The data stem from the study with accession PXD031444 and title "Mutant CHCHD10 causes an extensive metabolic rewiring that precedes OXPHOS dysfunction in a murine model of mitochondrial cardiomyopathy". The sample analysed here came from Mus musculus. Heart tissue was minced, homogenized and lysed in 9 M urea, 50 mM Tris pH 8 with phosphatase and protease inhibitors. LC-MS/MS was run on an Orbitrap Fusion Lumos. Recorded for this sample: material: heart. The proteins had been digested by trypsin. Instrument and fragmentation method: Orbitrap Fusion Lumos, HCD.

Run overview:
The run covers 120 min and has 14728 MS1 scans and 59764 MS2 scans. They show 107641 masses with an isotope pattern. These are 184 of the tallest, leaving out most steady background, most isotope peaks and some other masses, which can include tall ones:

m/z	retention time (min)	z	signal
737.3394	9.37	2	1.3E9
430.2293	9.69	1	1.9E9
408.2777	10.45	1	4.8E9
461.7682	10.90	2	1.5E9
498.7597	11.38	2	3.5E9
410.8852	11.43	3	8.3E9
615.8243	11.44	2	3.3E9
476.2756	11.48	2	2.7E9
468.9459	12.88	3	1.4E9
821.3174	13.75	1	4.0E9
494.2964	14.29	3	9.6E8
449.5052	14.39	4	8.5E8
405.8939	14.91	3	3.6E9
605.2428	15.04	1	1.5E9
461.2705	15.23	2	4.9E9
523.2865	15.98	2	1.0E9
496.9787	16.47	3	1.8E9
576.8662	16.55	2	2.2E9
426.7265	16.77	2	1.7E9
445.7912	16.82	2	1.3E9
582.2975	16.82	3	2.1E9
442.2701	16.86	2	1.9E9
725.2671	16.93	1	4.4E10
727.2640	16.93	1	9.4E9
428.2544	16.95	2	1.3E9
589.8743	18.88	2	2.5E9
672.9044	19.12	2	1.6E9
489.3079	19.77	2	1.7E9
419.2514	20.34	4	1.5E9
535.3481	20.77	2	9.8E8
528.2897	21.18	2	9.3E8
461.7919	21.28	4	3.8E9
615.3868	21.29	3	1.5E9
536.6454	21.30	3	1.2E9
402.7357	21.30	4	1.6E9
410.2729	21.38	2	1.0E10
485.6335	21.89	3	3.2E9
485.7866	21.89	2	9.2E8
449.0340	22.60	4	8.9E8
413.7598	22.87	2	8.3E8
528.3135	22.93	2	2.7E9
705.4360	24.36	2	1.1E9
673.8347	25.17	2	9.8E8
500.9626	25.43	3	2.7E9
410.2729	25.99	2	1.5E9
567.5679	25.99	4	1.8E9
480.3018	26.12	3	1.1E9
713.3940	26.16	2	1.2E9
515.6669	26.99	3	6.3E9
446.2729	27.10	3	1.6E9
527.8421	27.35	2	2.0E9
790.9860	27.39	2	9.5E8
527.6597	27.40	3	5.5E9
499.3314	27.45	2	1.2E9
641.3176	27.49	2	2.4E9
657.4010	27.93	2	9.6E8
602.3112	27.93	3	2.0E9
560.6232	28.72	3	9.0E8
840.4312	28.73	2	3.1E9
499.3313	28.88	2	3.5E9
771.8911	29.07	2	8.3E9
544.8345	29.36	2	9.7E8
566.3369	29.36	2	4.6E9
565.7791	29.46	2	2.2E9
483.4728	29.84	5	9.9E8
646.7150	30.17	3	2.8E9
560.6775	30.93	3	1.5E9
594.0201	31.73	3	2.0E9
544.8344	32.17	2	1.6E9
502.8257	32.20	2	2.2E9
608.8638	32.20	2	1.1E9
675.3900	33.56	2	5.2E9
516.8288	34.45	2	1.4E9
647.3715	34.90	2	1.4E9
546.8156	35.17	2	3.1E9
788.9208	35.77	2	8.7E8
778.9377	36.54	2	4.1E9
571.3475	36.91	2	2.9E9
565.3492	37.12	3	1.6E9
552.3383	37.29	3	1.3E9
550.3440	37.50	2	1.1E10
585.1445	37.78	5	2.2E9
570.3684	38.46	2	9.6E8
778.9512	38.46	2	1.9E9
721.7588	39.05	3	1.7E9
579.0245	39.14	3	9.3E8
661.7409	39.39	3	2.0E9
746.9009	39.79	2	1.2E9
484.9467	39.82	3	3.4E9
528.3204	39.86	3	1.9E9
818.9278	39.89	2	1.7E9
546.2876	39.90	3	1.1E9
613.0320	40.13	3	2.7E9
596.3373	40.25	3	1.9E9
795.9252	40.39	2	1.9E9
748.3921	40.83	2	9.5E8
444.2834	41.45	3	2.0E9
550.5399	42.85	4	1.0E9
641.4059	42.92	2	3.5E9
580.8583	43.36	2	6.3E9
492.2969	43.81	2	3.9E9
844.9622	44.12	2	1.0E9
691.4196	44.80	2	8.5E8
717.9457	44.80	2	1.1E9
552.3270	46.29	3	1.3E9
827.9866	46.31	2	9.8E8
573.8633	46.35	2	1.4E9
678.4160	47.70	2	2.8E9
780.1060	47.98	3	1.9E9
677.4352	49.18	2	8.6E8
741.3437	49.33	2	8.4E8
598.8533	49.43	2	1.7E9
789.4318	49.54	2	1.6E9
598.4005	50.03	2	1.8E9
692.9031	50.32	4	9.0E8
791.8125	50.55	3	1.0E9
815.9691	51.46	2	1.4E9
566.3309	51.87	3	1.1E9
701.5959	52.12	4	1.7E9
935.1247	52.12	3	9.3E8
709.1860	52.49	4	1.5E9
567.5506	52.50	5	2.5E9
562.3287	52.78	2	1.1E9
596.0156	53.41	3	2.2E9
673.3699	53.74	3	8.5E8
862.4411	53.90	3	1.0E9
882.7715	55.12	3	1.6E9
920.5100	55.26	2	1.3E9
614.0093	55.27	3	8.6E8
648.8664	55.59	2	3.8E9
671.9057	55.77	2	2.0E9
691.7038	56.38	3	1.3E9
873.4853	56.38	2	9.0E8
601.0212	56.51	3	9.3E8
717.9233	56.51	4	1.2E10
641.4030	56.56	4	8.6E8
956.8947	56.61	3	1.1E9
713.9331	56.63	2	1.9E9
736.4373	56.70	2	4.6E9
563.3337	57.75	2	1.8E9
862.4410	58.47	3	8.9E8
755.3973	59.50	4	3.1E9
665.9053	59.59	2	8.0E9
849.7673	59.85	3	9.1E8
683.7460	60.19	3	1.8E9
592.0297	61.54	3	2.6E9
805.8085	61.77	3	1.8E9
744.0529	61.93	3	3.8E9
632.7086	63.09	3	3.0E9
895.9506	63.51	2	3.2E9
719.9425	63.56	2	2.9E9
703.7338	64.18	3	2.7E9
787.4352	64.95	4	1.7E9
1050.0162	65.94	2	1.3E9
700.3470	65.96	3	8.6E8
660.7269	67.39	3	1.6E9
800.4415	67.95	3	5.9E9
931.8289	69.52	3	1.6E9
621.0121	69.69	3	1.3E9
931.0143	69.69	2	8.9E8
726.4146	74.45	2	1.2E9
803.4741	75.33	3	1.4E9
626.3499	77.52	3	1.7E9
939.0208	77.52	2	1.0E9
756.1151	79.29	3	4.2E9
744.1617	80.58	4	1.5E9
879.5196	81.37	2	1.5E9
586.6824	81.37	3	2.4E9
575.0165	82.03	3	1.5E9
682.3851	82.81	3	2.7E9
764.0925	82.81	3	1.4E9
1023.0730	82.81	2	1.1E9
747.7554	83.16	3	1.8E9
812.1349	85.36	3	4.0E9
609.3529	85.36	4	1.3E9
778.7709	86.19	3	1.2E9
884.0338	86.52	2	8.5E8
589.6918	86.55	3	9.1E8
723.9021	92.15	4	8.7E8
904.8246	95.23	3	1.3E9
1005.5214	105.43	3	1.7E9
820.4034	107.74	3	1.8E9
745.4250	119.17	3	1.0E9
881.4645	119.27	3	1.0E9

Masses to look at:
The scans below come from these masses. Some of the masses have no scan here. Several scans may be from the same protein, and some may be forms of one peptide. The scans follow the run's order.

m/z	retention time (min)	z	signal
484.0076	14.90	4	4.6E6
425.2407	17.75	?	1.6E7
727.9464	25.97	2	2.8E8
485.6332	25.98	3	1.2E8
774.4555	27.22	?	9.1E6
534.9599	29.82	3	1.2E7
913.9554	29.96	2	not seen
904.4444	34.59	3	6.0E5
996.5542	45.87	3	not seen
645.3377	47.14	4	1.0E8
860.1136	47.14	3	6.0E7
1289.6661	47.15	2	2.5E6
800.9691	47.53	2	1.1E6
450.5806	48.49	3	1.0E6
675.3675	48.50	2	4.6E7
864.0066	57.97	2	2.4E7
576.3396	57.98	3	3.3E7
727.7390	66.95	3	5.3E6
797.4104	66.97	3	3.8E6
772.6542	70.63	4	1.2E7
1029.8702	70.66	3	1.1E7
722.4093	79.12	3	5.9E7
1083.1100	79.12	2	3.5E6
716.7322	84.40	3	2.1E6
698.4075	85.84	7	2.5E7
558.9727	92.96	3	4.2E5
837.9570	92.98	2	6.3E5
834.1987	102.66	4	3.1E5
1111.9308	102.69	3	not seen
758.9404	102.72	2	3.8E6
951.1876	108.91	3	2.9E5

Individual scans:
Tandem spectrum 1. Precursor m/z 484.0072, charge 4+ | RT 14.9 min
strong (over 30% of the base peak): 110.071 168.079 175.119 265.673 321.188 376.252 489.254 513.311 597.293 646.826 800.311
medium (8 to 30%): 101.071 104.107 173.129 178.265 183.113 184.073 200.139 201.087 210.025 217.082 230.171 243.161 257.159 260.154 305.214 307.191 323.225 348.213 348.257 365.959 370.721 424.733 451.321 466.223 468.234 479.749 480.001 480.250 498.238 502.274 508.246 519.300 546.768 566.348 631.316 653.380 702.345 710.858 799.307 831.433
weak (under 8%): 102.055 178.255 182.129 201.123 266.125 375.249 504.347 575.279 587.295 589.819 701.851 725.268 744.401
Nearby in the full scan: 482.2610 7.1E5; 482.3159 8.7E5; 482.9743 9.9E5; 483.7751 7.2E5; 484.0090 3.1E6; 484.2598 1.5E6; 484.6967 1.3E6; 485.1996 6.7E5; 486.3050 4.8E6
Best match: [+304.2071]-AHQVTDESLESTRR
Reliability: confident
Assigned peaks: 175.119 is y1 | 519.300 is y4 | 260.154 is y4^2+ | 424.733 is y7^2+ | 489.254 is y8^2+ | 546.768 is y9^2+ | 597.293 is y10^2+ | 646.826 is y11^2+ | 710.858 is y12^2+ | 376.252 is b1 | 513.311 is b2 | 257.159 is b2^2+ | 321.188 is b3^2+ | 370.721 is b4^2+ | 502.274 is y4-NH3 | 631.316 is y5-NH3 | 744.401 is y6-NH3 | 831.433 is y7-NH3 | 480.250 is y8-H2O^2+ | 701.851 is y12-H2O^2+ | 702.345 is y12-NH3^2+ | 348.257 is a1 | 479.749 is precursor-NH3^4+ | 173.129 is int VT-CO | 183.113 is int VT-H2O | 201.123 is int VT | 217.082 is int TD | 266.125 is int HQ | 101.071 is imm Q | 102.055 is imm E | 110.071 is imm H | 305.214 is intact tag | 480.001 is precursor-NH3^4+ isotope

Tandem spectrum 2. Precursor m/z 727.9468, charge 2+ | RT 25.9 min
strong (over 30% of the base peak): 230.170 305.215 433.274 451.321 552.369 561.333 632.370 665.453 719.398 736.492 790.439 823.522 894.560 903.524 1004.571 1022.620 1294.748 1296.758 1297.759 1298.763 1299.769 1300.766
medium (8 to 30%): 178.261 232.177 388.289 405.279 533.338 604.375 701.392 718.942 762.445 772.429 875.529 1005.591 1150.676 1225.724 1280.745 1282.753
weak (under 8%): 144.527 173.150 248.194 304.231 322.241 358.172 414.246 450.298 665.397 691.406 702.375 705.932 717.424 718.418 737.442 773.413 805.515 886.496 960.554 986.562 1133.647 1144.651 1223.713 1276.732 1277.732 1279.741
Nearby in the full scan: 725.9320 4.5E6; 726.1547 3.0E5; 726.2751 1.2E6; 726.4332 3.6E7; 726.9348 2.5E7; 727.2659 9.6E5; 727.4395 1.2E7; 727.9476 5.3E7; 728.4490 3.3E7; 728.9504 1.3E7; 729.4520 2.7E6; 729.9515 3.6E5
Best match: [+304.2071]-QQASAITK[+304.2071]
Reliability: confident
Assigned peaks: 451.321 is y1 | 552.369 is y2 | 665.453 is y3 | 736.492 is y4 | 823.522 is y5 | 894.560 is y6 | 1022.620 is y7 | 433.274 is b1 | 561.333 is b2 | 632.370 is b3 | 719.398 is b4 | 790.439 is b5 | 903.524 is b6 | 1004.571 is b7 | 805.515 is y5-H2O | 1005.591 is y7-NH3 | 701.392 is b4-H2O | 702.375 is b4-NH3 | 772.429 is b5-H2O | 773.413 is b5-NH3 | 886.496 is b6-NH3 | 986.562 is b7-H2O | 405.279 is a1 | 533.338 is a2 | 604.375 is a3 | 691.406 is a4 | 762.445 is a5 | 875.529 is a6 | 718.942 is precursor-H2O^2+ | 358.172 is int QASA | 305.215 is intact tag

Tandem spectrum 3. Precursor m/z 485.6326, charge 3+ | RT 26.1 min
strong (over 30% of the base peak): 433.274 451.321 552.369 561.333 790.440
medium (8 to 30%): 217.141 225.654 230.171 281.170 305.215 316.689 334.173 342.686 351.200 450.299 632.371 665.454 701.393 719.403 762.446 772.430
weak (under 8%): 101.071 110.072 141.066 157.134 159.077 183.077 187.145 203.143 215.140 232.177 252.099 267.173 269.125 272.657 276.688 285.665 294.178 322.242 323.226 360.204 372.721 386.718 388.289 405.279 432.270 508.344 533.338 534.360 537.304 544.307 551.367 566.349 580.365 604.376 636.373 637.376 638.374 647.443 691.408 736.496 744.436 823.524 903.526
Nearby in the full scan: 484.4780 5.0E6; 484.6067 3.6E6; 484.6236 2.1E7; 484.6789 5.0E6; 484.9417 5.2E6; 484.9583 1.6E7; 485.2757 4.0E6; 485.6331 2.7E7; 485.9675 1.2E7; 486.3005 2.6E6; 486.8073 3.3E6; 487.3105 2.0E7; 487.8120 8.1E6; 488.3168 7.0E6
Same neutral mass as scan 2, at another charge and at about the same time. The peaks in common include scan 2's b4, b5, b6, y1, y2, y3, y4 and y5.
Best match: [+304.2071]-QQASAITK[+304.2071]
Reliability: confident
Assigned peaks: 451.321 is y1 | 552.369 is y2 | 276.688 is y2^2+ | 665.454 is y3 | 736.496 is y4 | 823.524 is y5 | 433.274 is b1 | 561.333 is b2 | 632.371 is b3 | 719.403 is b4 | 790.440 is b5 | 903.526 is b6 | 534.360 is y2-H2O | 647.443 is y3-H2O | 544.307 is b2-NH3 | 701.393 is b4-H2O | 772.430 is b5-H2O | 405.279 is a1 | 533.338 is a2 | 604.376 is a3 | 691.408 is a4 | 762.446 is a5 | 141.066 is int AS-H2O | 159.077 is int AS | 187.145 is int IT-CO | 215.140 is int IT | 101.071 is imm Q | 305.215 is intact tag

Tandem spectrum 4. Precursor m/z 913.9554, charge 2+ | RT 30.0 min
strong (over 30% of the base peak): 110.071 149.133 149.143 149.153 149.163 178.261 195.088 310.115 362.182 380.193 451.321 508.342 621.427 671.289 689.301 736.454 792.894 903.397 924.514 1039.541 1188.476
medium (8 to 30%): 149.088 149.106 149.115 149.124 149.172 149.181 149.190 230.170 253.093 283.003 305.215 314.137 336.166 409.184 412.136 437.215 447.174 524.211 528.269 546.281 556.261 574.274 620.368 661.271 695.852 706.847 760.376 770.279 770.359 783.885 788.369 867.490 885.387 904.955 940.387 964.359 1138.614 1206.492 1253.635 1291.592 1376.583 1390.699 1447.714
Best match: EIHGHDVDGMDLGK[+304.2071]
Reliability: confident
Assigned peaks: 451.321 is y1 | 508.342 is y2 | 621.427 is y3 | 736.454 is y4 | 867.490 is y5 | 924.514 is y6 | 1039.541 is y7 | 1138.614 is y8 | 1253.635 is y9 | 1390.699 is y10 | 695.852 is y10^2+ | 1447.714 is y11 | 792.894 is y12^2+ | 380.193 is b3 | 437.215 is b4 | 574.274 is b5 | 689.301 is b6 | 788.369 is b7 | 903.397 is b8 | 1206.492 is b11 | 1376.583 is b13 | 783.885 is y12-H2O^2+ | 362.182 is b3-H2O | 556.261 is b5-H2O | 671.289 is b6-H2O | 770.359 is b7-H2O | 885.387 is b8-H2O | 1188.476 is b11-H2O | 546.281 is a5 | 760.376 is a7 | 904.955 is precursor-H2O^2+ | 195.088 is int HG | 253.093 is int HD | 310.115 is int GHD | 409.184 is int GHDV | 447.174 is int HGHD | 110.071 is imm H | 305.215 is intact tag

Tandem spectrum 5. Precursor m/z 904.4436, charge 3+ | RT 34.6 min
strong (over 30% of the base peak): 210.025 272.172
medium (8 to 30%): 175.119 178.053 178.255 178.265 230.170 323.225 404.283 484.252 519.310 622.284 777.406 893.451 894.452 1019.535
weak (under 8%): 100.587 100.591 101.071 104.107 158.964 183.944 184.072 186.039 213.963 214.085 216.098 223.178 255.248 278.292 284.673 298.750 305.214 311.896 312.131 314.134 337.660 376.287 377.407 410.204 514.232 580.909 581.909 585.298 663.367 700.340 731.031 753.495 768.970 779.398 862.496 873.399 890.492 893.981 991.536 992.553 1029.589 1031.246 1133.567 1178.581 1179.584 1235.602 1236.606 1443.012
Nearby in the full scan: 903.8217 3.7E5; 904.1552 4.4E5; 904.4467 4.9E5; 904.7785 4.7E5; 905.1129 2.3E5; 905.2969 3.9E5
Best match: [+304.2071]-VDGSNLEGGSQQGPSTPPNTPDPR
Reliability: confident
Assigned peaks: 175.119 is y1 | 272.172 is y2 | 484.252 is y4 | 585.298 is y5 | 893.451 is y8 | 1178.581 is y11 | 1235.602 is y12 | 404.283 is b1 | 519.310 is b2 | 663.367 is b4 | 777.406 is b5 | 890.492 is b6 | 1019.535 is b7 | 1133.567 is b9 | 376.287 is a1 | 862.496 is a6 | 991.536 is a7 | 216.098 is int SQ | 314.134 is int TPD | 410.204 is int TPPN | 622.284 is int PPNTPD | 101.071 is imm Q | 305.214 is intact tag | 894.452 is y8 isotope | 1236.606 is y12 isotope

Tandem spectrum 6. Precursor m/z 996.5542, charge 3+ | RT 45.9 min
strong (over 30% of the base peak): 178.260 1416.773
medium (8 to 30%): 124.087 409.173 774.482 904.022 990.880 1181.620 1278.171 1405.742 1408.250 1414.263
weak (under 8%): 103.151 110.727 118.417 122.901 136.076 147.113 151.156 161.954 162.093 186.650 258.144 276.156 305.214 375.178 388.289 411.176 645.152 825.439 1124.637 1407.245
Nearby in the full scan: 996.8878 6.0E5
Best match: no reliable match

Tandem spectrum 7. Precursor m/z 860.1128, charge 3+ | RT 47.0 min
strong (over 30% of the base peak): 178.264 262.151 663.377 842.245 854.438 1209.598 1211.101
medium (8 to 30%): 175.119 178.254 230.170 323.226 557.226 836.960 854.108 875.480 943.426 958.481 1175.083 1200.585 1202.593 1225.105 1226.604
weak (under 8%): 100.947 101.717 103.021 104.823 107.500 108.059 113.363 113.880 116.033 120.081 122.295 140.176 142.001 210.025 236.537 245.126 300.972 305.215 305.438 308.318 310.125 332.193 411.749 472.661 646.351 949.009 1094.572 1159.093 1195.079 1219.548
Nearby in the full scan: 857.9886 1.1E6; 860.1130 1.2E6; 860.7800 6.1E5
Best match: [+304.2071]-RSDK[+304.2071]YTFENFQYESR
Reliability: confident
Assigned peaks: 175.119 is y1 | 262.151 is y2 | 943.426 is y7 | 1219.548 is y9 | 958.481 is y12^2+ | 663.377 is b3 | 332.193 is b3^2+ | 875.480 is b9^2+ | 949.009 is b10^2+ | 1094.572 is b12^2+ | 1159.093 is b13^2+ | 1202.593 is b14^2+ | 245.126 is y2-NH3 | 646.351 is b3-NH3 | 854.108 is precursor-H2O^3+ | 854.438 is precursor-NH3^3+ | 120.081 is imm F | 305.215 is intact tag

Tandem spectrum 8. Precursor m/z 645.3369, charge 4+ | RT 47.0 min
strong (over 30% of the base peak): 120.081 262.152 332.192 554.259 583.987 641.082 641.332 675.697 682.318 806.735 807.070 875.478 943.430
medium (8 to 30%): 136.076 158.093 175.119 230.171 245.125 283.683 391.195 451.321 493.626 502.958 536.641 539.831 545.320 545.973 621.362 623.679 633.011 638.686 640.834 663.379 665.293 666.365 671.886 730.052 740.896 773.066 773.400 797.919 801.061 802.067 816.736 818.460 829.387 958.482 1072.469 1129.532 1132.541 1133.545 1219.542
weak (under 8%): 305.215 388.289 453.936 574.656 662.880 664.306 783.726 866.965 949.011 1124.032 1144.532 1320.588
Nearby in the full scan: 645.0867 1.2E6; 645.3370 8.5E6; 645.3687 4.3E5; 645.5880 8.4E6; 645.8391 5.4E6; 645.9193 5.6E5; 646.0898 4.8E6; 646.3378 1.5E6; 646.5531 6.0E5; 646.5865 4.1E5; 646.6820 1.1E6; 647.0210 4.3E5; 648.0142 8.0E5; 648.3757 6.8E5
Same neutral mass as scan 7, at another charge and at about the same time. The peaks in common include that scan's b3^2+, b9^2+, b10^2+, y1, y2, y7, y9 and y12^2+.
Best match: [+304.2071]-RSDK[+304.2071]YTFENFQYESR
Reliability: confident
Assigned peaks: 175.119 is y1 | 262.152 is y2 | 391.195 is y3 | 554.259 is y4 | 682.318 is y5 | 829.387 is y6 | 943.430 is y7 | 1072.469 is y8 | 1219.542 is y9 | 1320.588 is y10 | 958.482 is y12^2+ | 663.379 is b3 | 332.192 is b3^2+ | 453.936 is b6^3+ | 502.958 is b7^3+ | 818.460 is b8^2+ | 545.973 is b8^3+ | 875.478 is b9^2+ | 583.987 is b9^3+ | 949.011 is b10^2+ | 633.011 is b10^3+ | 675.697 is b11^3+ | 730.052 is b12^3+ | 773.066 is b13^3+ | 158.093 is y1-NH3 | 245.125 is y2-NH3 | 664.306 is y5-H2O | 665.293 is y5-NH3 | 539.831 is b4-NH3^2+ | 621.362 is b5-NH3^2+ | 671.886 is b6-NH3^2+ | 866.965 is b9-NH3^2+ | 640.834 is precursor-H2O^4+ | 641.082 is precursor-NH3^4+ | 120.081 is imm F | 136.076 is imm Y | 305.215 is intact tag | 641.332 is precursor-NH3^4+ isotope | 773.400 is b13^3+ isotope

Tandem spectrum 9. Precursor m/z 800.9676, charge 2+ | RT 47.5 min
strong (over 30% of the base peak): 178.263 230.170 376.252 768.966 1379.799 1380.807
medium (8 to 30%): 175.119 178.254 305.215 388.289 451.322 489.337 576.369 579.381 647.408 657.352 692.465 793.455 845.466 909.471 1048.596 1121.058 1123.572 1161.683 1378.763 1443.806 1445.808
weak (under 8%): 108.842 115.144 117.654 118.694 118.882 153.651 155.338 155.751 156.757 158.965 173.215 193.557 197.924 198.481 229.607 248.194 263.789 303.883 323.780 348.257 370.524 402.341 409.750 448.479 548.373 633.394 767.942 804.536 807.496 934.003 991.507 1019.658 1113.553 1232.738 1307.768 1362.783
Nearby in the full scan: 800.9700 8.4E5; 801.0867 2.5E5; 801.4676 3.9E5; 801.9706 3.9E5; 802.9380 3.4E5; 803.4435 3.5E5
Best match: [+304.2071]-ALSAM[+15.9949]DLQK[+304.2071]
Reliability: confident
Assigned peaks: 451.322 is y1 | 579.381 is y2 | 692.465 is y3 | 807.496 is y4 | 376.252 is b1 | 489.337 is b2 | 576.369 is b3 | 647.408 is b4 | 909.471 is b6 | 1048.596 is y7-CH4SO | 1161.683 is y8-CH4SO | 845.466 is b6-CH4SO | 348.257 is a1 | 548.373 is a3 | 768.966 is precursor-CH4SO^2+ | 305.215 is intact tag

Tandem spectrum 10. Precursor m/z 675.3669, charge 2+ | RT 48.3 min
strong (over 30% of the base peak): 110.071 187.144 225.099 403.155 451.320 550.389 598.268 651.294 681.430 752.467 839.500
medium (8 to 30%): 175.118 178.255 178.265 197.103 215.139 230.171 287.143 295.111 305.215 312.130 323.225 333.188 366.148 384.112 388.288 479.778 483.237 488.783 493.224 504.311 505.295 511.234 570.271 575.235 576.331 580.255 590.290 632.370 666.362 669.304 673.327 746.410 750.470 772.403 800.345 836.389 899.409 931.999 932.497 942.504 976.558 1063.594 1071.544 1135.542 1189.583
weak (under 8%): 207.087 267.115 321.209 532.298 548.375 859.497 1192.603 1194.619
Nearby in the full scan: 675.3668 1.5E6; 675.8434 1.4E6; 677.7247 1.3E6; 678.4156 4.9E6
Best match: [+42.0106]-MLSHSAMVK[+304.2071]
Reliability: confident
Assigned peaks: 451.320 is y1 | 550.389 is y2 | 681.430 is y3 | 752.467 is y4 | 839.500 is y5 | 976.558 is y6 | 488.783 is y6^2+ | 1063.594 is y7 | 532.298 is y7^2+ | 287.143 is b2 | 511.234 is b4 | 598.268 is b5 | 669.304 is b6 | 800.345 is b7 | 899.409 is b8 | 479.778 is y6-H2O^2+ | 493.224 is b4-H2O | 580.255 is b5-H2O | 651.294 is b6-H2O | 483.237 is a4 | 570.271 is a5 | 666.362 is precursor-H2O^2+ | 197.103 is int SH-CO | 207.087 is int SH-H2O | 225.099 is int SH | 312.130 is int SHS | 110.071 is imm H | 305.215 is intact tag

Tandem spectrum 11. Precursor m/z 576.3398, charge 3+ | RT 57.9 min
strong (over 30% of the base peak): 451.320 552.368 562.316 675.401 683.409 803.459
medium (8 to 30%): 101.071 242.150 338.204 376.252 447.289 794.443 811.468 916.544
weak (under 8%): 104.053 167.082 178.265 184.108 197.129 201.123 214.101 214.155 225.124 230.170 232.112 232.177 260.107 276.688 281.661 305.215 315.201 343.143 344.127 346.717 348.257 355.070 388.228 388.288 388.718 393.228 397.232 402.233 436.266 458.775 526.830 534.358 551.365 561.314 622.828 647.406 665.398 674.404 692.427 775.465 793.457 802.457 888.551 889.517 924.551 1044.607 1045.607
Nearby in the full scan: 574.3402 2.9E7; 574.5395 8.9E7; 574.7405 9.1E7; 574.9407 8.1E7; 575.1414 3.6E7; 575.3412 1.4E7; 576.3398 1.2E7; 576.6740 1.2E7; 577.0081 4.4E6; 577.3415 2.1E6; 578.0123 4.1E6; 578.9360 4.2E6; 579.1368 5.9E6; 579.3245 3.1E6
Best match: [+304.2071]-AADLQIQMTK[+304.2071]
Reliability: confident
Assigned peaks: 451.320 is y1 | 552.368 is y2 | 276.688 is y2^2+ | 683.409 is y3 | 811.468 is y4 | 924.551 is y5 | 376.252 is b1 | 447.289 is b2 | 562.316 is b3 | 675.401 is b4 | 803.459 is b5 | 916.544 is b6 | 1044.607 is b7 | 534.358 is y2-H2O | 665.398 is y3-H2O | 793.457 is y4-H2O | 794.443 is y4-NH3 | 397.232 is y4-H2O^2+ | 348.257 is a1 | 647.406 is a4 | 775.465 is a5 | 888.551 is a6 | 214.155 is int LQ-CO | 232.112 is int QM-CO | 242.150 is int LQ | 260.107 is int QM | 101.071 is imm Q | 104.053 is imm M | 305.215 is intact tag | 1045.607 is b7 isotope

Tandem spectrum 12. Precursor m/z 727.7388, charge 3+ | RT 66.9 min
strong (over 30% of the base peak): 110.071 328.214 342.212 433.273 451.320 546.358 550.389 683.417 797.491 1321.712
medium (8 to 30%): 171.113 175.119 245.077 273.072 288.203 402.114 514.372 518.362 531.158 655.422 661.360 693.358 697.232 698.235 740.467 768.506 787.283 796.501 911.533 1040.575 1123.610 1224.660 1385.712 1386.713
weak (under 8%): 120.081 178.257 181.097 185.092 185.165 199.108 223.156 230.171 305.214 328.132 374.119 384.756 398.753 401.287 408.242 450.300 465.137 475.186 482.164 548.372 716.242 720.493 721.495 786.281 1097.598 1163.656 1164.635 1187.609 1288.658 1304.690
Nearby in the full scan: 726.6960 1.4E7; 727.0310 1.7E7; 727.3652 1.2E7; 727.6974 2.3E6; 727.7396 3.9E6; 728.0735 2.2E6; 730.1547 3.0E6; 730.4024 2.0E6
Best match: [+304.2071]-QLHIPTM[+15.9949]ENGPELILR
Reliability: confident
Assigned peaks: 175.119 is y1 | 288.203 is y2 | 401.287 is y3 | 514.372 is y4 | 740.467 is y6 | 797.491 is y7 | 911.533 is y8 | 1040.575 is y9 | 1187.609 is y10 | 1288.658 is y11 | 1385.712 is y12 | 693.358 is y12^2+ | 433.273 is b1 | 546.358 is b2 | 683.417 is b3 | 342.212 is b3^2+ | 796.501 is b4 | 398.753 is b4^2+ | 1123.610 is y10-CH4SO | 1224.660 is y11-CH4SO | 1321.712 is y12-CH4SO | 661.360 is y12-CH4SO^2+ | 518.362 is a2 | 655.422 is a3 | 768.506 is a4 | 171.113 is int PT-CO | 181.097 is int PT-H2O | 199.108 is int PT | 475.186 is int PTM[+15.9949]E | 110.071 is imm H | 305.214 is intact tag | 1386.713 is y12 isotope

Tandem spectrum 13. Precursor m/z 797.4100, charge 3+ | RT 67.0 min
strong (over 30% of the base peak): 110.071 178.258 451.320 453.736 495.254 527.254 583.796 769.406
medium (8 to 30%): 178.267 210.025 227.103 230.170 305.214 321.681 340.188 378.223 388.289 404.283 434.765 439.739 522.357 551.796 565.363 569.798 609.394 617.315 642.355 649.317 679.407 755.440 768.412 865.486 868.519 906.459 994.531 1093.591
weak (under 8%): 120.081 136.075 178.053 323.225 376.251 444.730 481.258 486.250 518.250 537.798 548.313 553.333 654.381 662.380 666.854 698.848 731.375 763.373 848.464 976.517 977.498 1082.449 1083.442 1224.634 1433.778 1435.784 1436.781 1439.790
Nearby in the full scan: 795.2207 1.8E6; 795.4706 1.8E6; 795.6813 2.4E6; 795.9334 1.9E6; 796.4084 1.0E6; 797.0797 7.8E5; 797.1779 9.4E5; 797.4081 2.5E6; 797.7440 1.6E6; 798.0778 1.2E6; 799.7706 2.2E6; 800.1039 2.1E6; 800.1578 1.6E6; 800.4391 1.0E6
Best match: [+304.2071]-TFTDHM[+15.9949]LMVEWNNK[+304.2071]
Reliability: confident
Assigned peaks: 451.320 is y1 | 565.363 is y2 | 679.407 is y3 | 865.486 is y4 | 994.531 is y5 | 1093.591 is y6 | 1224.634 is y7 | 553.333 is b2 | 654.381 is b3 | 769.406 is b4 | 906.459 is b5 | 453.736 is b5^2+ | 527.254 is b6^2+ | 583.796 is b7^2+ | 649.317 is b8^2+ | 698.848 is b9^2+ | 763.373 is b10^2+ | 662.380 is y3-NH3 | 848.464 is y4-NH3 | 976.517 is y5-H2O | 977.498 is y5-NH3 | 444.730 is b5-H2O^2+ | 518.250 is b6-H2O^2+ | 110.071 is imm H | 120.081 is imm F | 305.214 is intact tag

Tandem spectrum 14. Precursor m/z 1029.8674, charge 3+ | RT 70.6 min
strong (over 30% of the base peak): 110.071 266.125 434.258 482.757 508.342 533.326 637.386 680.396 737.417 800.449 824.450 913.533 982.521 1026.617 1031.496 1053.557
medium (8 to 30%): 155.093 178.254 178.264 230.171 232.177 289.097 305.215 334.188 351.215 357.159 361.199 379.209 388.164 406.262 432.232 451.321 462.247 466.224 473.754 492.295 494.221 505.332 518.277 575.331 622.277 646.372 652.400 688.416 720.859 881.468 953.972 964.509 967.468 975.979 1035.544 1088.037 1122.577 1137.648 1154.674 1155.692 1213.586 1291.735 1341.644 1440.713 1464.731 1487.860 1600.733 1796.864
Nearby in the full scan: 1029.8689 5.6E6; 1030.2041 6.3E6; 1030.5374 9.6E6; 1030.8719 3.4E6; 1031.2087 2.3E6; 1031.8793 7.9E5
Best match: [+304.2071]-EVFGSGTAC[+57.0215]QVC[+57.0215]PVHQILYEGK[+304.2071]
Reliability: confident
Assigned peaks: 451.321 is y1 | 508.342 is y2 | 637.386 is y3 | 800.449 is y4 | 913.533 is y5 | 1026.617 is y6 | 1154.674 is y7 | 1291.735 is y8 | 646.372 is y8^2+ | 1487.860 is y10 | 434.258 is b1 | 533.326 is b2 | 680.396 is b3 | 737.417 is b4 | 824.450 is b5 | 881.468 is b6 | 982.521 is b7 | 1053.557 is b8 | 1213.586 is b9 | 1341.644 is b10 | 1440.713 is b11 | 1600.733 is b12 | 1796.864 is b14 | 967.468 is b15^2+ | 1031.496 is b16^2+ | 1088.037 is b17^2+ | 1137.648 is y7-NH3 | 964.509 is b7-H2O | 1035.544 is b8-H2O | 406.262 is a1 | 505.332 is a2 | 652.400 is a3 | 266.125 is int HQ | 289.097 is int C[+57.0215]Q | 334.188 is int PVH | 357.159 is int VC[+57.0215]P | 379.209 is int HQI | 388.164 is int C[+57.0215]QV | 462.247 is int PVHQ | 492.295 is int HQIL | 494.221 is int C[+57.0215]PVH | 575.331 is int PVHQI | 688.416 is int PVHQIL | 110.071 is imm H | 305.215 is intact tag

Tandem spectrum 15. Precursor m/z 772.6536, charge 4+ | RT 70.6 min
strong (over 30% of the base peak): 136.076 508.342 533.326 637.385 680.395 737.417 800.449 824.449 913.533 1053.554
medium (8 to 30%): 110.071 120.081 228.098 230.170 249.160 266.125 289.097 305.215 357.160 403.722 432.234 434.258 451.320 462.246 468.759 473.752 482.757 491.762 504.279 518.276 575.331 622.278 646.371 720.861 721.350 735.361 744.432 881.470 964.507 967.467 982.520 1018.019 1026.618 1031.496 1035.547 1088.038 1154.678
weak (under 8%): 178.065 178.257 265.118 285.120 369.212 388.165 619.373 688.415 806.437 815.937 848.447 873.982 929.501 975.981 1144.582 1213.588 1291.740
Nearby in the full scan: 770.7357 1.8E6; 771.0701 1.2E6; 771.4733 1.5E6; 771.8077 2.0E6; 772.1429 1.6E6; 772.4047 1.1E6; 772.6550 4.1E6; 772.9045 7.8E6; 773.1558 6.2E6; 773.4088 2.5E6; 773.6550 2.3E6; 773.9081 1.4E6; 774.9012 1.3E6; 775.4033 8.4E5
Same neutral mass as scan 14, in a different charge state and at about the same time. Shared peaks include scan 14's y2, y3, y4, y5, y6, y7, y8 and y8^2+.
Best match: [+304.2071]-EVFGSGTAC[+57.0215]QVC[+57.0215]PVHQILYEGK[+304.2071]
Reliability: confident
Assigned peaks: 451.320 is y1 | 508.342 is y2 | 637.385 is y3 | 800.449 is y4 | 913.533 is y5 | 1026.618 is y6 | 1154.678 is y7 | 1291.740 is y8 | 646.371 is y8^2+ | 744.432 is y10^2+ | 873.982 is y12^2+ | 1018.019 is y14^2+ | 434.258 is b1 | 533.326 is b2 | 680.395 is b3 | 737.417 is b4 | 824.449 is b5 | 881.470 is b6 | 982.520 is b7 | 1053.554 is b8 | 1213.588 is b9 | 967.467 is b15^2+ | 1031.496 is b16^2+ | 1088.038 is b17^2+ | 1144.582 is b18^2+ | 619.373 is y3-H2O | 815.937 is y11-NH3^2+ | 929.501 is y13-NH3^2+ | 806.437 is b5-H2O | 964.507 is b7-H2O | 1035.547 is b8-H2O | 266.125 is int HQ | 289.097 is int C[+57.0215]Q | 357.160 is int VC[+57.0215]P | 388.165 is int C[+57.0215]QV | 462.246 is int PVHQ | 575.331 is int PVHQI | 688.415 is int PVHQIL | 110.071 is imm H | 120.081 is imm F | 136.076 is imm Y | 305.215 is intact tag

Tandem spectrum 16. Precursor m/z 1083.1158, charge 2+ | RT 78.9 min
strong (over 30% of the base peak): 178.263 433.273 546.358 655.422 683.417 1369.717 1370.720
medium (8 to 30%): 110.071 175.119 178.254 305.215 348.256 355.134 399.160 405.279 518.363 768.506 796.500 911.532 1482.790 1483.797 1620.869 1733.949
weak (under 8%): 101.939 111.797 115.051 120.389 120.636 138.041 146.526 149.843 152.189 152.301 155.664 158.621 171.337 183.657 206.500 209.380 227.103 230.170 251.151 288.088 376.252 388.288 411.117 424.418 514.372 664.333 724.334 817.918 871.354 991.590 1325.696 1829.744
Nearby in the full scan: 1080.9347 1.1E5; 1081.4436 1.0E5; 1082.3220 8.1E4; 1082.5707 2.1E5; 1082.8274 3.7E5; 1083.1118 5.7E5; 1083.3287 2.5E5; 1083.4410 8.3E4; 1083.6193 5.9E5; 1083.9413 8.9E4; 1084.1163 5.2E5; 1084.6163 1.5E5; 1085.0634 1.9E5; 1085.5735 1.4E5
Compared with scan 12, this peptide measures about 15.98 Da lighter. Recurring here: that scan's b1, b2, b3, b4, y1, y4 and y8. Shifted by that mass: that scan's y12 to 1369.717.
Best match: [+304.2071]-QLHIPTMENGPELILR
Reliability: probable
Assigned peaks: 175.119 is y1 | 514.372 is y4 | 911.532 is y8 | 1369.717 is y12 | 1482.790 is y13 | 433.273 is b1 | 546.358 is b2 | 683.417 is b3 | 796.500 is b4 | 817.918 is b12-NH3^2+ | 405.279 is a1 | 518.363 is a2 | 655.422 is a3 | 768.506 is a4 | 227.103 is int PE | 251.151 is int LH | 110.071 is imm H | 305.215 is intact tag | 1370.720 is y12 isotope | 1483.797 is y13 isotope

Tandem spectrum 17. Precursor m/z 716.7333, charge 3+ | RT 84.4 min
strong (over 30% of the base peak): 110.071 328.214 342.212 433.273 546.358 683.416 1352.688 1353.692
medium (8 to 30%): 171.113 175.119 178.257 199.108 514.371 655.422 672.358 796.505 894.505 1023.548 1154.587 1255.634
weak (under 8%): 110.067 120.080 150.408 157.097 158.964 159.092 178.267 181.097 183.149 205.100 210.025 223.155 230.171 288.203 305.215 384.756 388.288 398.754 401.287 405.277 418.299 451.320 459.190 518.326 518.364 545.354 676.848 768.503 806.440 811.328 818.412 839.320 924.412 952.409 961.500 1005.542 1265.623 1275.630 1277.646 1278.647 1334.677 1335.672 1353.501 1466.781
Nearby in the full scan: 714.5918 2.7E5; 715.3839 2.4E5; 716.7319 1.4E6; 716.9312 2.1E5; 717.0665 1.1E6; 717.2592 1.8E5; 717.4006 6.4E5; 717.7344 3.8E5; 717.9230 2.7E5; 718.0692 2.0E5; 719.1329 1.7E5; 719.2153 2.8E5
Compared with scan 16, the neutral mass is about 17.04 Da lighter. Shared peaks include that scan's b1, b2, b3, b4, y1 and y4. Moved by the same mass: scan 16's y8 to 894.505, y12 to 1352.688.
Best match: [+304.2071]-QLHIPTMEN[-17.0265]GPELILR
Reliability: likely
Assigned peaks: 175.119 is y1 | 288.203 is y2 | 401.287 is y3 | 514.371 is y4 | 894.505 is y8 | 1023.548 is y9 | 1154.587 is y10 | 1255.634 is y11 | 1352.688 is y12 | 676.848 is y12^2+ | 433.273 is b1 | 546.358 is b2 | 683.416 is b3 | 342.212 is b3^2+ | 796.505 is b4 | 398.754 is b4^2+ | 1005.542 is y9-H2O | 1335.672 is y12-NH3 | 1334.677 is b9-NH3 | 405.277 is a1 | 518.364 is a2 | 655.422 is a3 | 768.503 is a4 | 171.113 is int PT-CO | 181.097 is int PT-H2O | 199.108 is int PT | 459.190 is int PTME | 110.071 is imm H | 305.215 is intact tag | 1353.692 is y12 isotope

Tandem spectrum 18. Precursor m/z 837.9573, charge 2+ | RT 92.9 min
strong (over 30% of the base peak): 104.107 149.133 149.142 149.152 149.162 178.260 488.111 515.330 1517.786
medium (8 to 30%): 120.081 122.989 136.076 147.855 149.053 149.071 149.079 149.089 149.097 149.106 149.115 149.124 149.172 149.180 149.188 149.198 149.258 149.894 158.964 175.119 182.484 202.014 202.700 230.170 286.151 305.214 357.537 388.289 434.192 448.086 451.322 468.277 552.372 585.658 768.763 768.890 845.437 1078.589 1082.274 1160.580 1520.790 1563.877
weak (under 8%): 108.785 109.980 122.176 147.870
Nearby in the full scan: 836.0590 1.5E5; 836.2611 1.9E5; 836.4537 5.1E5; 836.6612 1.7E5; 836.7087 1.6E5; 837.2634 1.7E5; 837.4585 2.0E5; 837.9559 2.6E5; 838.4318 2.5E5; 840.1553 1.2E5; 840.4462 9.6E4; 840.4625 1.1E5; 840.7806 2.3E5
Best match: [+304.2071]-YETFISDVLQR
Reliability: confident
Assigned peaks: 175.119 is y1 | 515.330 is y4 | 1078.589 is y9 | 468.277 is b1 | 845.437 is b4 | 1160.580 is b7 | 286.151 is y2-NH3 | 120.081 is imm F | 136.076 is imm Y | 305.214 is intact tag

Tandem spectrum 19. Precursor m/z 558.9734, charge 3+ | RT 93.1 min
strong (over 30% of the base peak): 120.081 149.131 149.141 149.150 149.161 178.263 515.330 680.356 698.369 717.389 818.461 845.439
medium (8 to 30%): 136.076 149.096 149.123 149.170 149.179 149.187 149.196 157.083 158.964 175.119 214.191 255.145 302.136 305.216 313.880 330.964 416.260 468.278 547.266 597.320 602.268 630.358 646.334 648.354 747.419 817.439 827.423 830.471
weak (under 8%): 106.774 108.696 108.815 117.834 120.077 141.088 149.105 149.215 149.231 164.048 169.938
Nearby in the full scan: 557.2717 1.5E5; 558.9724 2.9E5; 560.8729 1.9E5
The same neutral mass as scan 18, at another charge and at about the same time. Shared peaks include that scan's b1, b4, y1 and y4.
Best match: [+304.2071]-YETFISDVLQR
Reliability: confident
Assigned peaks: 175.119 is y1 | 416.260 is y3 | 515.330 is y4 | 630.358 is y5 | 717.389 is y6 | 830.471 is y7 | 468.278 is b1 | 597.320 is b2 | 698.369 is b3 | 845.439 is b4 | 680.356 is b3-H2O | 827.423 is b4-H2O | 817.439 is a4 | 302.136 is int SDV | 120.081 is imm F | 136.076 is imm Y | 305.216 is intact tag

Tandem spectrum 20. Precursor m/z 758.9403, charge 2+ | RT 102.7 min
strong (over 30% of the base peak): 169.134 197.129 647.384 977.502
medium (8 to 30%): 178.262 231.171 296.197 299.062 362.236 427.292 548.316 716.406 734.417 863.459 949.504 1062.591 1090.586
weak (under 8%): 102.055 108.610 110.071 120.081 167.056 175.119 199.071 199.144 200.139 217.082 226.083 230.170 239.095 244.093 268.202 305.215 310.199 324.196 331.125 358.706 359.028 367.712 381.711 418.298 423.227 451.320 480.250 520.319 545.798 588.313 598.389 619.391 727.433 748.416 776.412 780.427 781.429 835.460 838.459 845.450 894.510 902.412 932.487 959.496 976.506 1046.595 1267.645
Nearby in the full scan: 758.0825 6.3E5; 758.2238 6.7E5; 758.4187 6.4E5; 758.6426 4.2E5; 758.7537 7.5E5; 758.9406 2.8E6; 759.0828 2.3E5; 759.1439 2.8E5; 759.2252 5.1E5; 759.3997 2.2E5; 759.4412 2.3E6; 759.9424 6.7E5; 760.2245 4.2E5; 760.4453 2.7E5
Best match: [+304.2071]-GWVSENIPVVI
Reliability: confident
Assigned peaks: 231.171 is y2 | 427.292 is y4 | 362.236 is b1 | 548.316 is b2 | 647.384 is b3 | 734.417 is b4 | 863.459 is b5 | 977.502 is b6 | 1090.586 is b7 | 716.406 is b4-H2O | 845.450 is b5-H2O | 959.496 is b6-H2O | 520.319 is a2 | 619.391 is a3 | 835.460 is a5 | 949.504 is a6 | 1062.591 is a7 | 169.134 is int PV-CO | 197.129 is int PV | 199.071 is int SE-H2O | 199.144 is int VV | 217.082 is int SE | 226.083 is int EN-H2O | 244.093 is int EN | 296.197 is int PVV | 331.125 is int SEN | 102.055 is imm E | 305.215 is intact tag

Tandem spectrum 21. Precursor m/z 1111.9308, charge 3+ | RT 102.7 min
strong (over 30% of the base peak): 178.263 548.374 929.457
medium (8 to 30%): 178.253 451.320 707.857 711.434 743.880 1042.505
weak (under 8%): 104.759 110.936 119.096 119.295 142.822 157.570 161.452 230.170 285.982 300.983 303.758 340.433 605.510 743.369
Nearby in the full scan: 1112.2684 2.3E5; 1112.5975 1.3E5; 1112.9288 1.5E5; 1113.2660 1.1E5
Best match: [+304.2071]-YYRSPWEQAIGSDPELLEALYPK[+304.2071]
Reliability: probable
Assigned peaks: 451.320 is y1 | 548.374 is y2 | 711.434 is y3 | 707.857 is b8^2+ | 743.369 is b9^2+ | 929.457 is b13^2+ | 1042.505 is b15^2+

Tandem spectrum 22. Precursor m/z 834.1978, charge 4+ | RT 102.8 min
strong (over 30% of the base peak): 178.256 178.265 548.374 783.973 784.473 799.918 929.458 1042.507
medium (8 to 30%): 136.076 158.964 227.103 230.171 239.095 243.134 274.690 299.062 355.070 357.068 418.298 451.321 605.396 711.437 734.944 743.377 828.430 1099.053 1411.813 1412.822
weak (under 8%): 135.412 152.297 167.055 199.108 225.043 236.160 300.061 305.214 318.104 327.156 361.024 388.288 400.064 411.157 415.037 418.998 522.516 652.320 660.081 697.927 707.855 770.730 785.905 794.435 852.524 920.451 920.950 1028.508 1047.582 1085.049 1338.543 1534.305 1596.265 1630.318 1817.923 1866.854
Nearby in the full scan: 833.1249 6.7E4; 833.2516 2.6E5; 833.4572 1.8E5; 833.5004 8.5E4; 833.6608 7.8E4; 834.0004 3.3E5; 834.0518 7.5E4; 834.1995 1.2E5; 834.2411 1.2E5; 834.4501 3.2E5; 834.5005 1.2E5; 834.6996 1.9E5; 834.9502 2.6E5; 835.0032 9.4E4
Same neutral mass as scan 21, at another charge and at about the same time. Recurring here: that scan's b8^2+, b9^2+, b13^2+, b15^2+, y1, y2 and y3.
Best match: [+304.2071]-YYRSPWEQAIGSDPELLEALYPK[+304.2071]
Reliability: probable
Assigned peaks: 451.321 is y1 | 548.374 is y2 | 274.690 is y2^2+ | 711.437 is y3 | 707.855 is b8^2+ | 743.377 is b9^2+ | 799.918 is b10^2+ | 828.430 is b11^2+ | 929.458 is b13^2+ | 1042.507 is b15^2+ | 1099.053 is b16^2+ | 920.451 is b13-H2O^2+ | 920.950 is b13-NH3^2+ | 199.108 is int PE-CO | 227.103 is int PE | 243.134 is int EL | 136.076 is imm Y | 305.214 is intact tag

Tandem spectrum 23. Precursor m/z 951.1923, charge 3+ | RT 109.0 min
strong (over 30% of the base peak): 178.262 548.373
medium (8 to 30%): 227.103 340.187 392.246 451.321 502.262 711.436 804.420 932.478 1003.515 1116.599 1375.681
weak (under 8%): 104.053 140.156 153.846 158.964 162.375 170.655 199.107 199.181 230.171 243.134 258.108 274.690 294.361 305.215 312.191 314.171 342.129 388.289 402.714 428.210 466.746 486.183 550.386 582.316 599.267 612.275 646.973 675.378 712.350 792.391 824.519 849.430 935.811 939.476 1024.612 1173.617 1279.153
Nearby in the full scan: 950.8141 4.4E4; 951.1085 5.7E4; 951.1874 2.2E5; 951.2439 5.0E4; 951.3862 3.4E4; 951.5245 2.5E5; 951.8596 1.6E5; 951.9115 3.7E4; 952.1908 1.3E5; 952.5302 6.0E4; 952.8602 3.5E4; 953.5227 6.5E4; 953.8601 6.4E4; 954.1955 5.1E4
Compared with scan 22, the neutral mass is about 482.21 Da lighter. The peaks in common include that scan's y1, y2, y2^2+ and y3.
Best match: [+304.2071]-SPWEQAIGSDPELLEALYPK[+304.2071]
Reliability: probable
Assigned peaks: 451.321 is y1 | 548.373 is y2 | 274.690 is y2^2+ | 711.436 is y3 | 824.519 is y4 | 392.246 is b1 | 675.378 is b3 | 804.420 is b4 | 932.478 is b5 | 1003.515 is b6 | 1116.599 is b7 | 1173.617 is b8 | 1375.681 is b10 | 199.107 is int PE-CO | 227.103 is int PE | 243.134 is int EL | 258.108 is int EQ | 314.171 is int LEA | 340.187 is int PEL | 342.129 is int DPE | 582.316 is int PELLE | 612.275 is int PWEQA | 305.215 is intact tag

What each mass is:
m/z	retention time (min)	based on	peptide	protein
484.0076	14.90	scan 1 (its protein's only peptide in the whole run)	[+304.2071]-AHQVTDESLESTRR	Snap23 (rests on one peptide)
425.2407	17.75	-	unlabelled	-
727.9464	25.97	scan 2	[+304.2071]-QQASAITK[+304.2071]	Myoz2
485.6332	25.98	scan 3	[+304.2071]-QQASAITK[+304.2071]	Myoz2
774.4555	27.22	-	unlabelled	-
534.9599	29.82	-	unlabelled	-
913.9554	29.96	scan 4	EIHGHDVDGMDLGK[+304.2071]	Myoz2
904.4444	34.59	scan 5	[+304.2071]-VDGSNLEGGSQQGPSTPPNTPDPR	Myoz2
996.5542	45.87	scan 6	unlabelled	-
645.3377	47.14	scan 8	[+304.2071]-RSDK[+304.2071]YTFENFQYESR	Myoz2
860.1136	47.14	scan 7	[+304.2071]-RSDK[+304.2071]YTFENFQYESR	Myoz2
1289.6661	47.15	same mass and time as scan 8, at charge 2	[+304.2071]-RSDK[+304.2071]YTFENFQYESR	Myoz2
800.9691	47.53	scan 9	[+304.2071]-ALSAM[+15.9949]DLQK[+304.2071]	Chmp1a
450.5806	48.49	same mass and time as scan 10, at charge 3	[+42.0106]-MLSHSAMVK[+304.2071]	Myoz2
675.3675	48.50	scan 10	[+42.0106]-MLSHSAMVK[+304.2071]	Myoz2
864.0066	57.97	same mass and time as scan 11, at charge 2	[+304.2071]-AADLQIQMTK[+304.2071]	Bcat2
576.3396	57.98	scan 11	[+304.2071]-AADLQIQMTK[+304.2071]	Bcat2
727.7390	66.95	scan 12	[+304.2071]-QLHIPTM[+15.9949]ENGPELILR	Bcat2
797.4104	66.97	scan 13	[+304.2071]-TFTDHM[+15.9949]LMVEWNNK[+304.2071]	Bcat2
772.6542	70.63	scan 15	[+304.2071]-EVFGSGTAC[+57.0215]QVC[+57.0215]PVHQILYEGK[+304.2071]	Bcat2
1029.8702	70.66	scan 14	[+304.2071]-EVFGSGTAC[+57.0215]QVC[+57.0215]PVHQILYEGK[+304.2071]	Bcat2
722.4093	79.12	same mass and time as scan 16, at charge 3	[+304.2071]-QLHIPTMENGPELILR	Bcat2
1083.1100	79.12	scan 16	[+304.2071]-QLHIPTMENGPELILR	Bcat2
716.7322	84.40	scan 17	[+304.2071]-QLHIPTMEN[-17.0265]GPELILR (uncertain)	Bcat2, if the peptide is right
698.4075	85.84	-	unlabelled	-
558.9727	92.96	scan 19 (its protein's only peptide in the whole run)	[+304.2071]-YETFISDVLQR	Uxt (rests on one peptide)
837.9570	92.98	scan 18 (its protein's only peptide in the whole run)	[+304.2071]-YETFISDVLQR	Uxt (rests on one peptide)
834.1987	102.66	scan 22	[+304.2071]-YYRSPWEQAIGSDPELLEALYPK[+304.2071]	Myoz2
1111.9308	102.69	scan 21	[+304.2071]-YYRSPWEQAIGSDPELLEALYPK[+304.2071]	Myoz2
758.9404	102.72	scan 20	[+304.2071]-GWVSENIPVVI	Myoz2
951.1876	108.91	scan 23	[+304.2071]-SPWEQAIGSDPELLEALYPK[+304.2071]	Myoz2

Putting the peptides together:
- Scans 2, 3, 4, 5, 7, 8, 10, 20, 21, 22 and 23: 8 peptides of Myozenin-2 (Myoz2, Q9JJW5). These scans cover residues 1-9, 13-34, 64-78, 92-115, 147-169 and 238-248 of its 264 residues.
- Scans 11, 12, 13, 14, 15 and 16: 4 peptides of Branched-chain-amino-acid aminotransferase, mitochondrial (Bcat2, O35855). These scans cover residues 34-43, 60-73 and 335-372 of its 393 residues. Scan 17 may belong here too.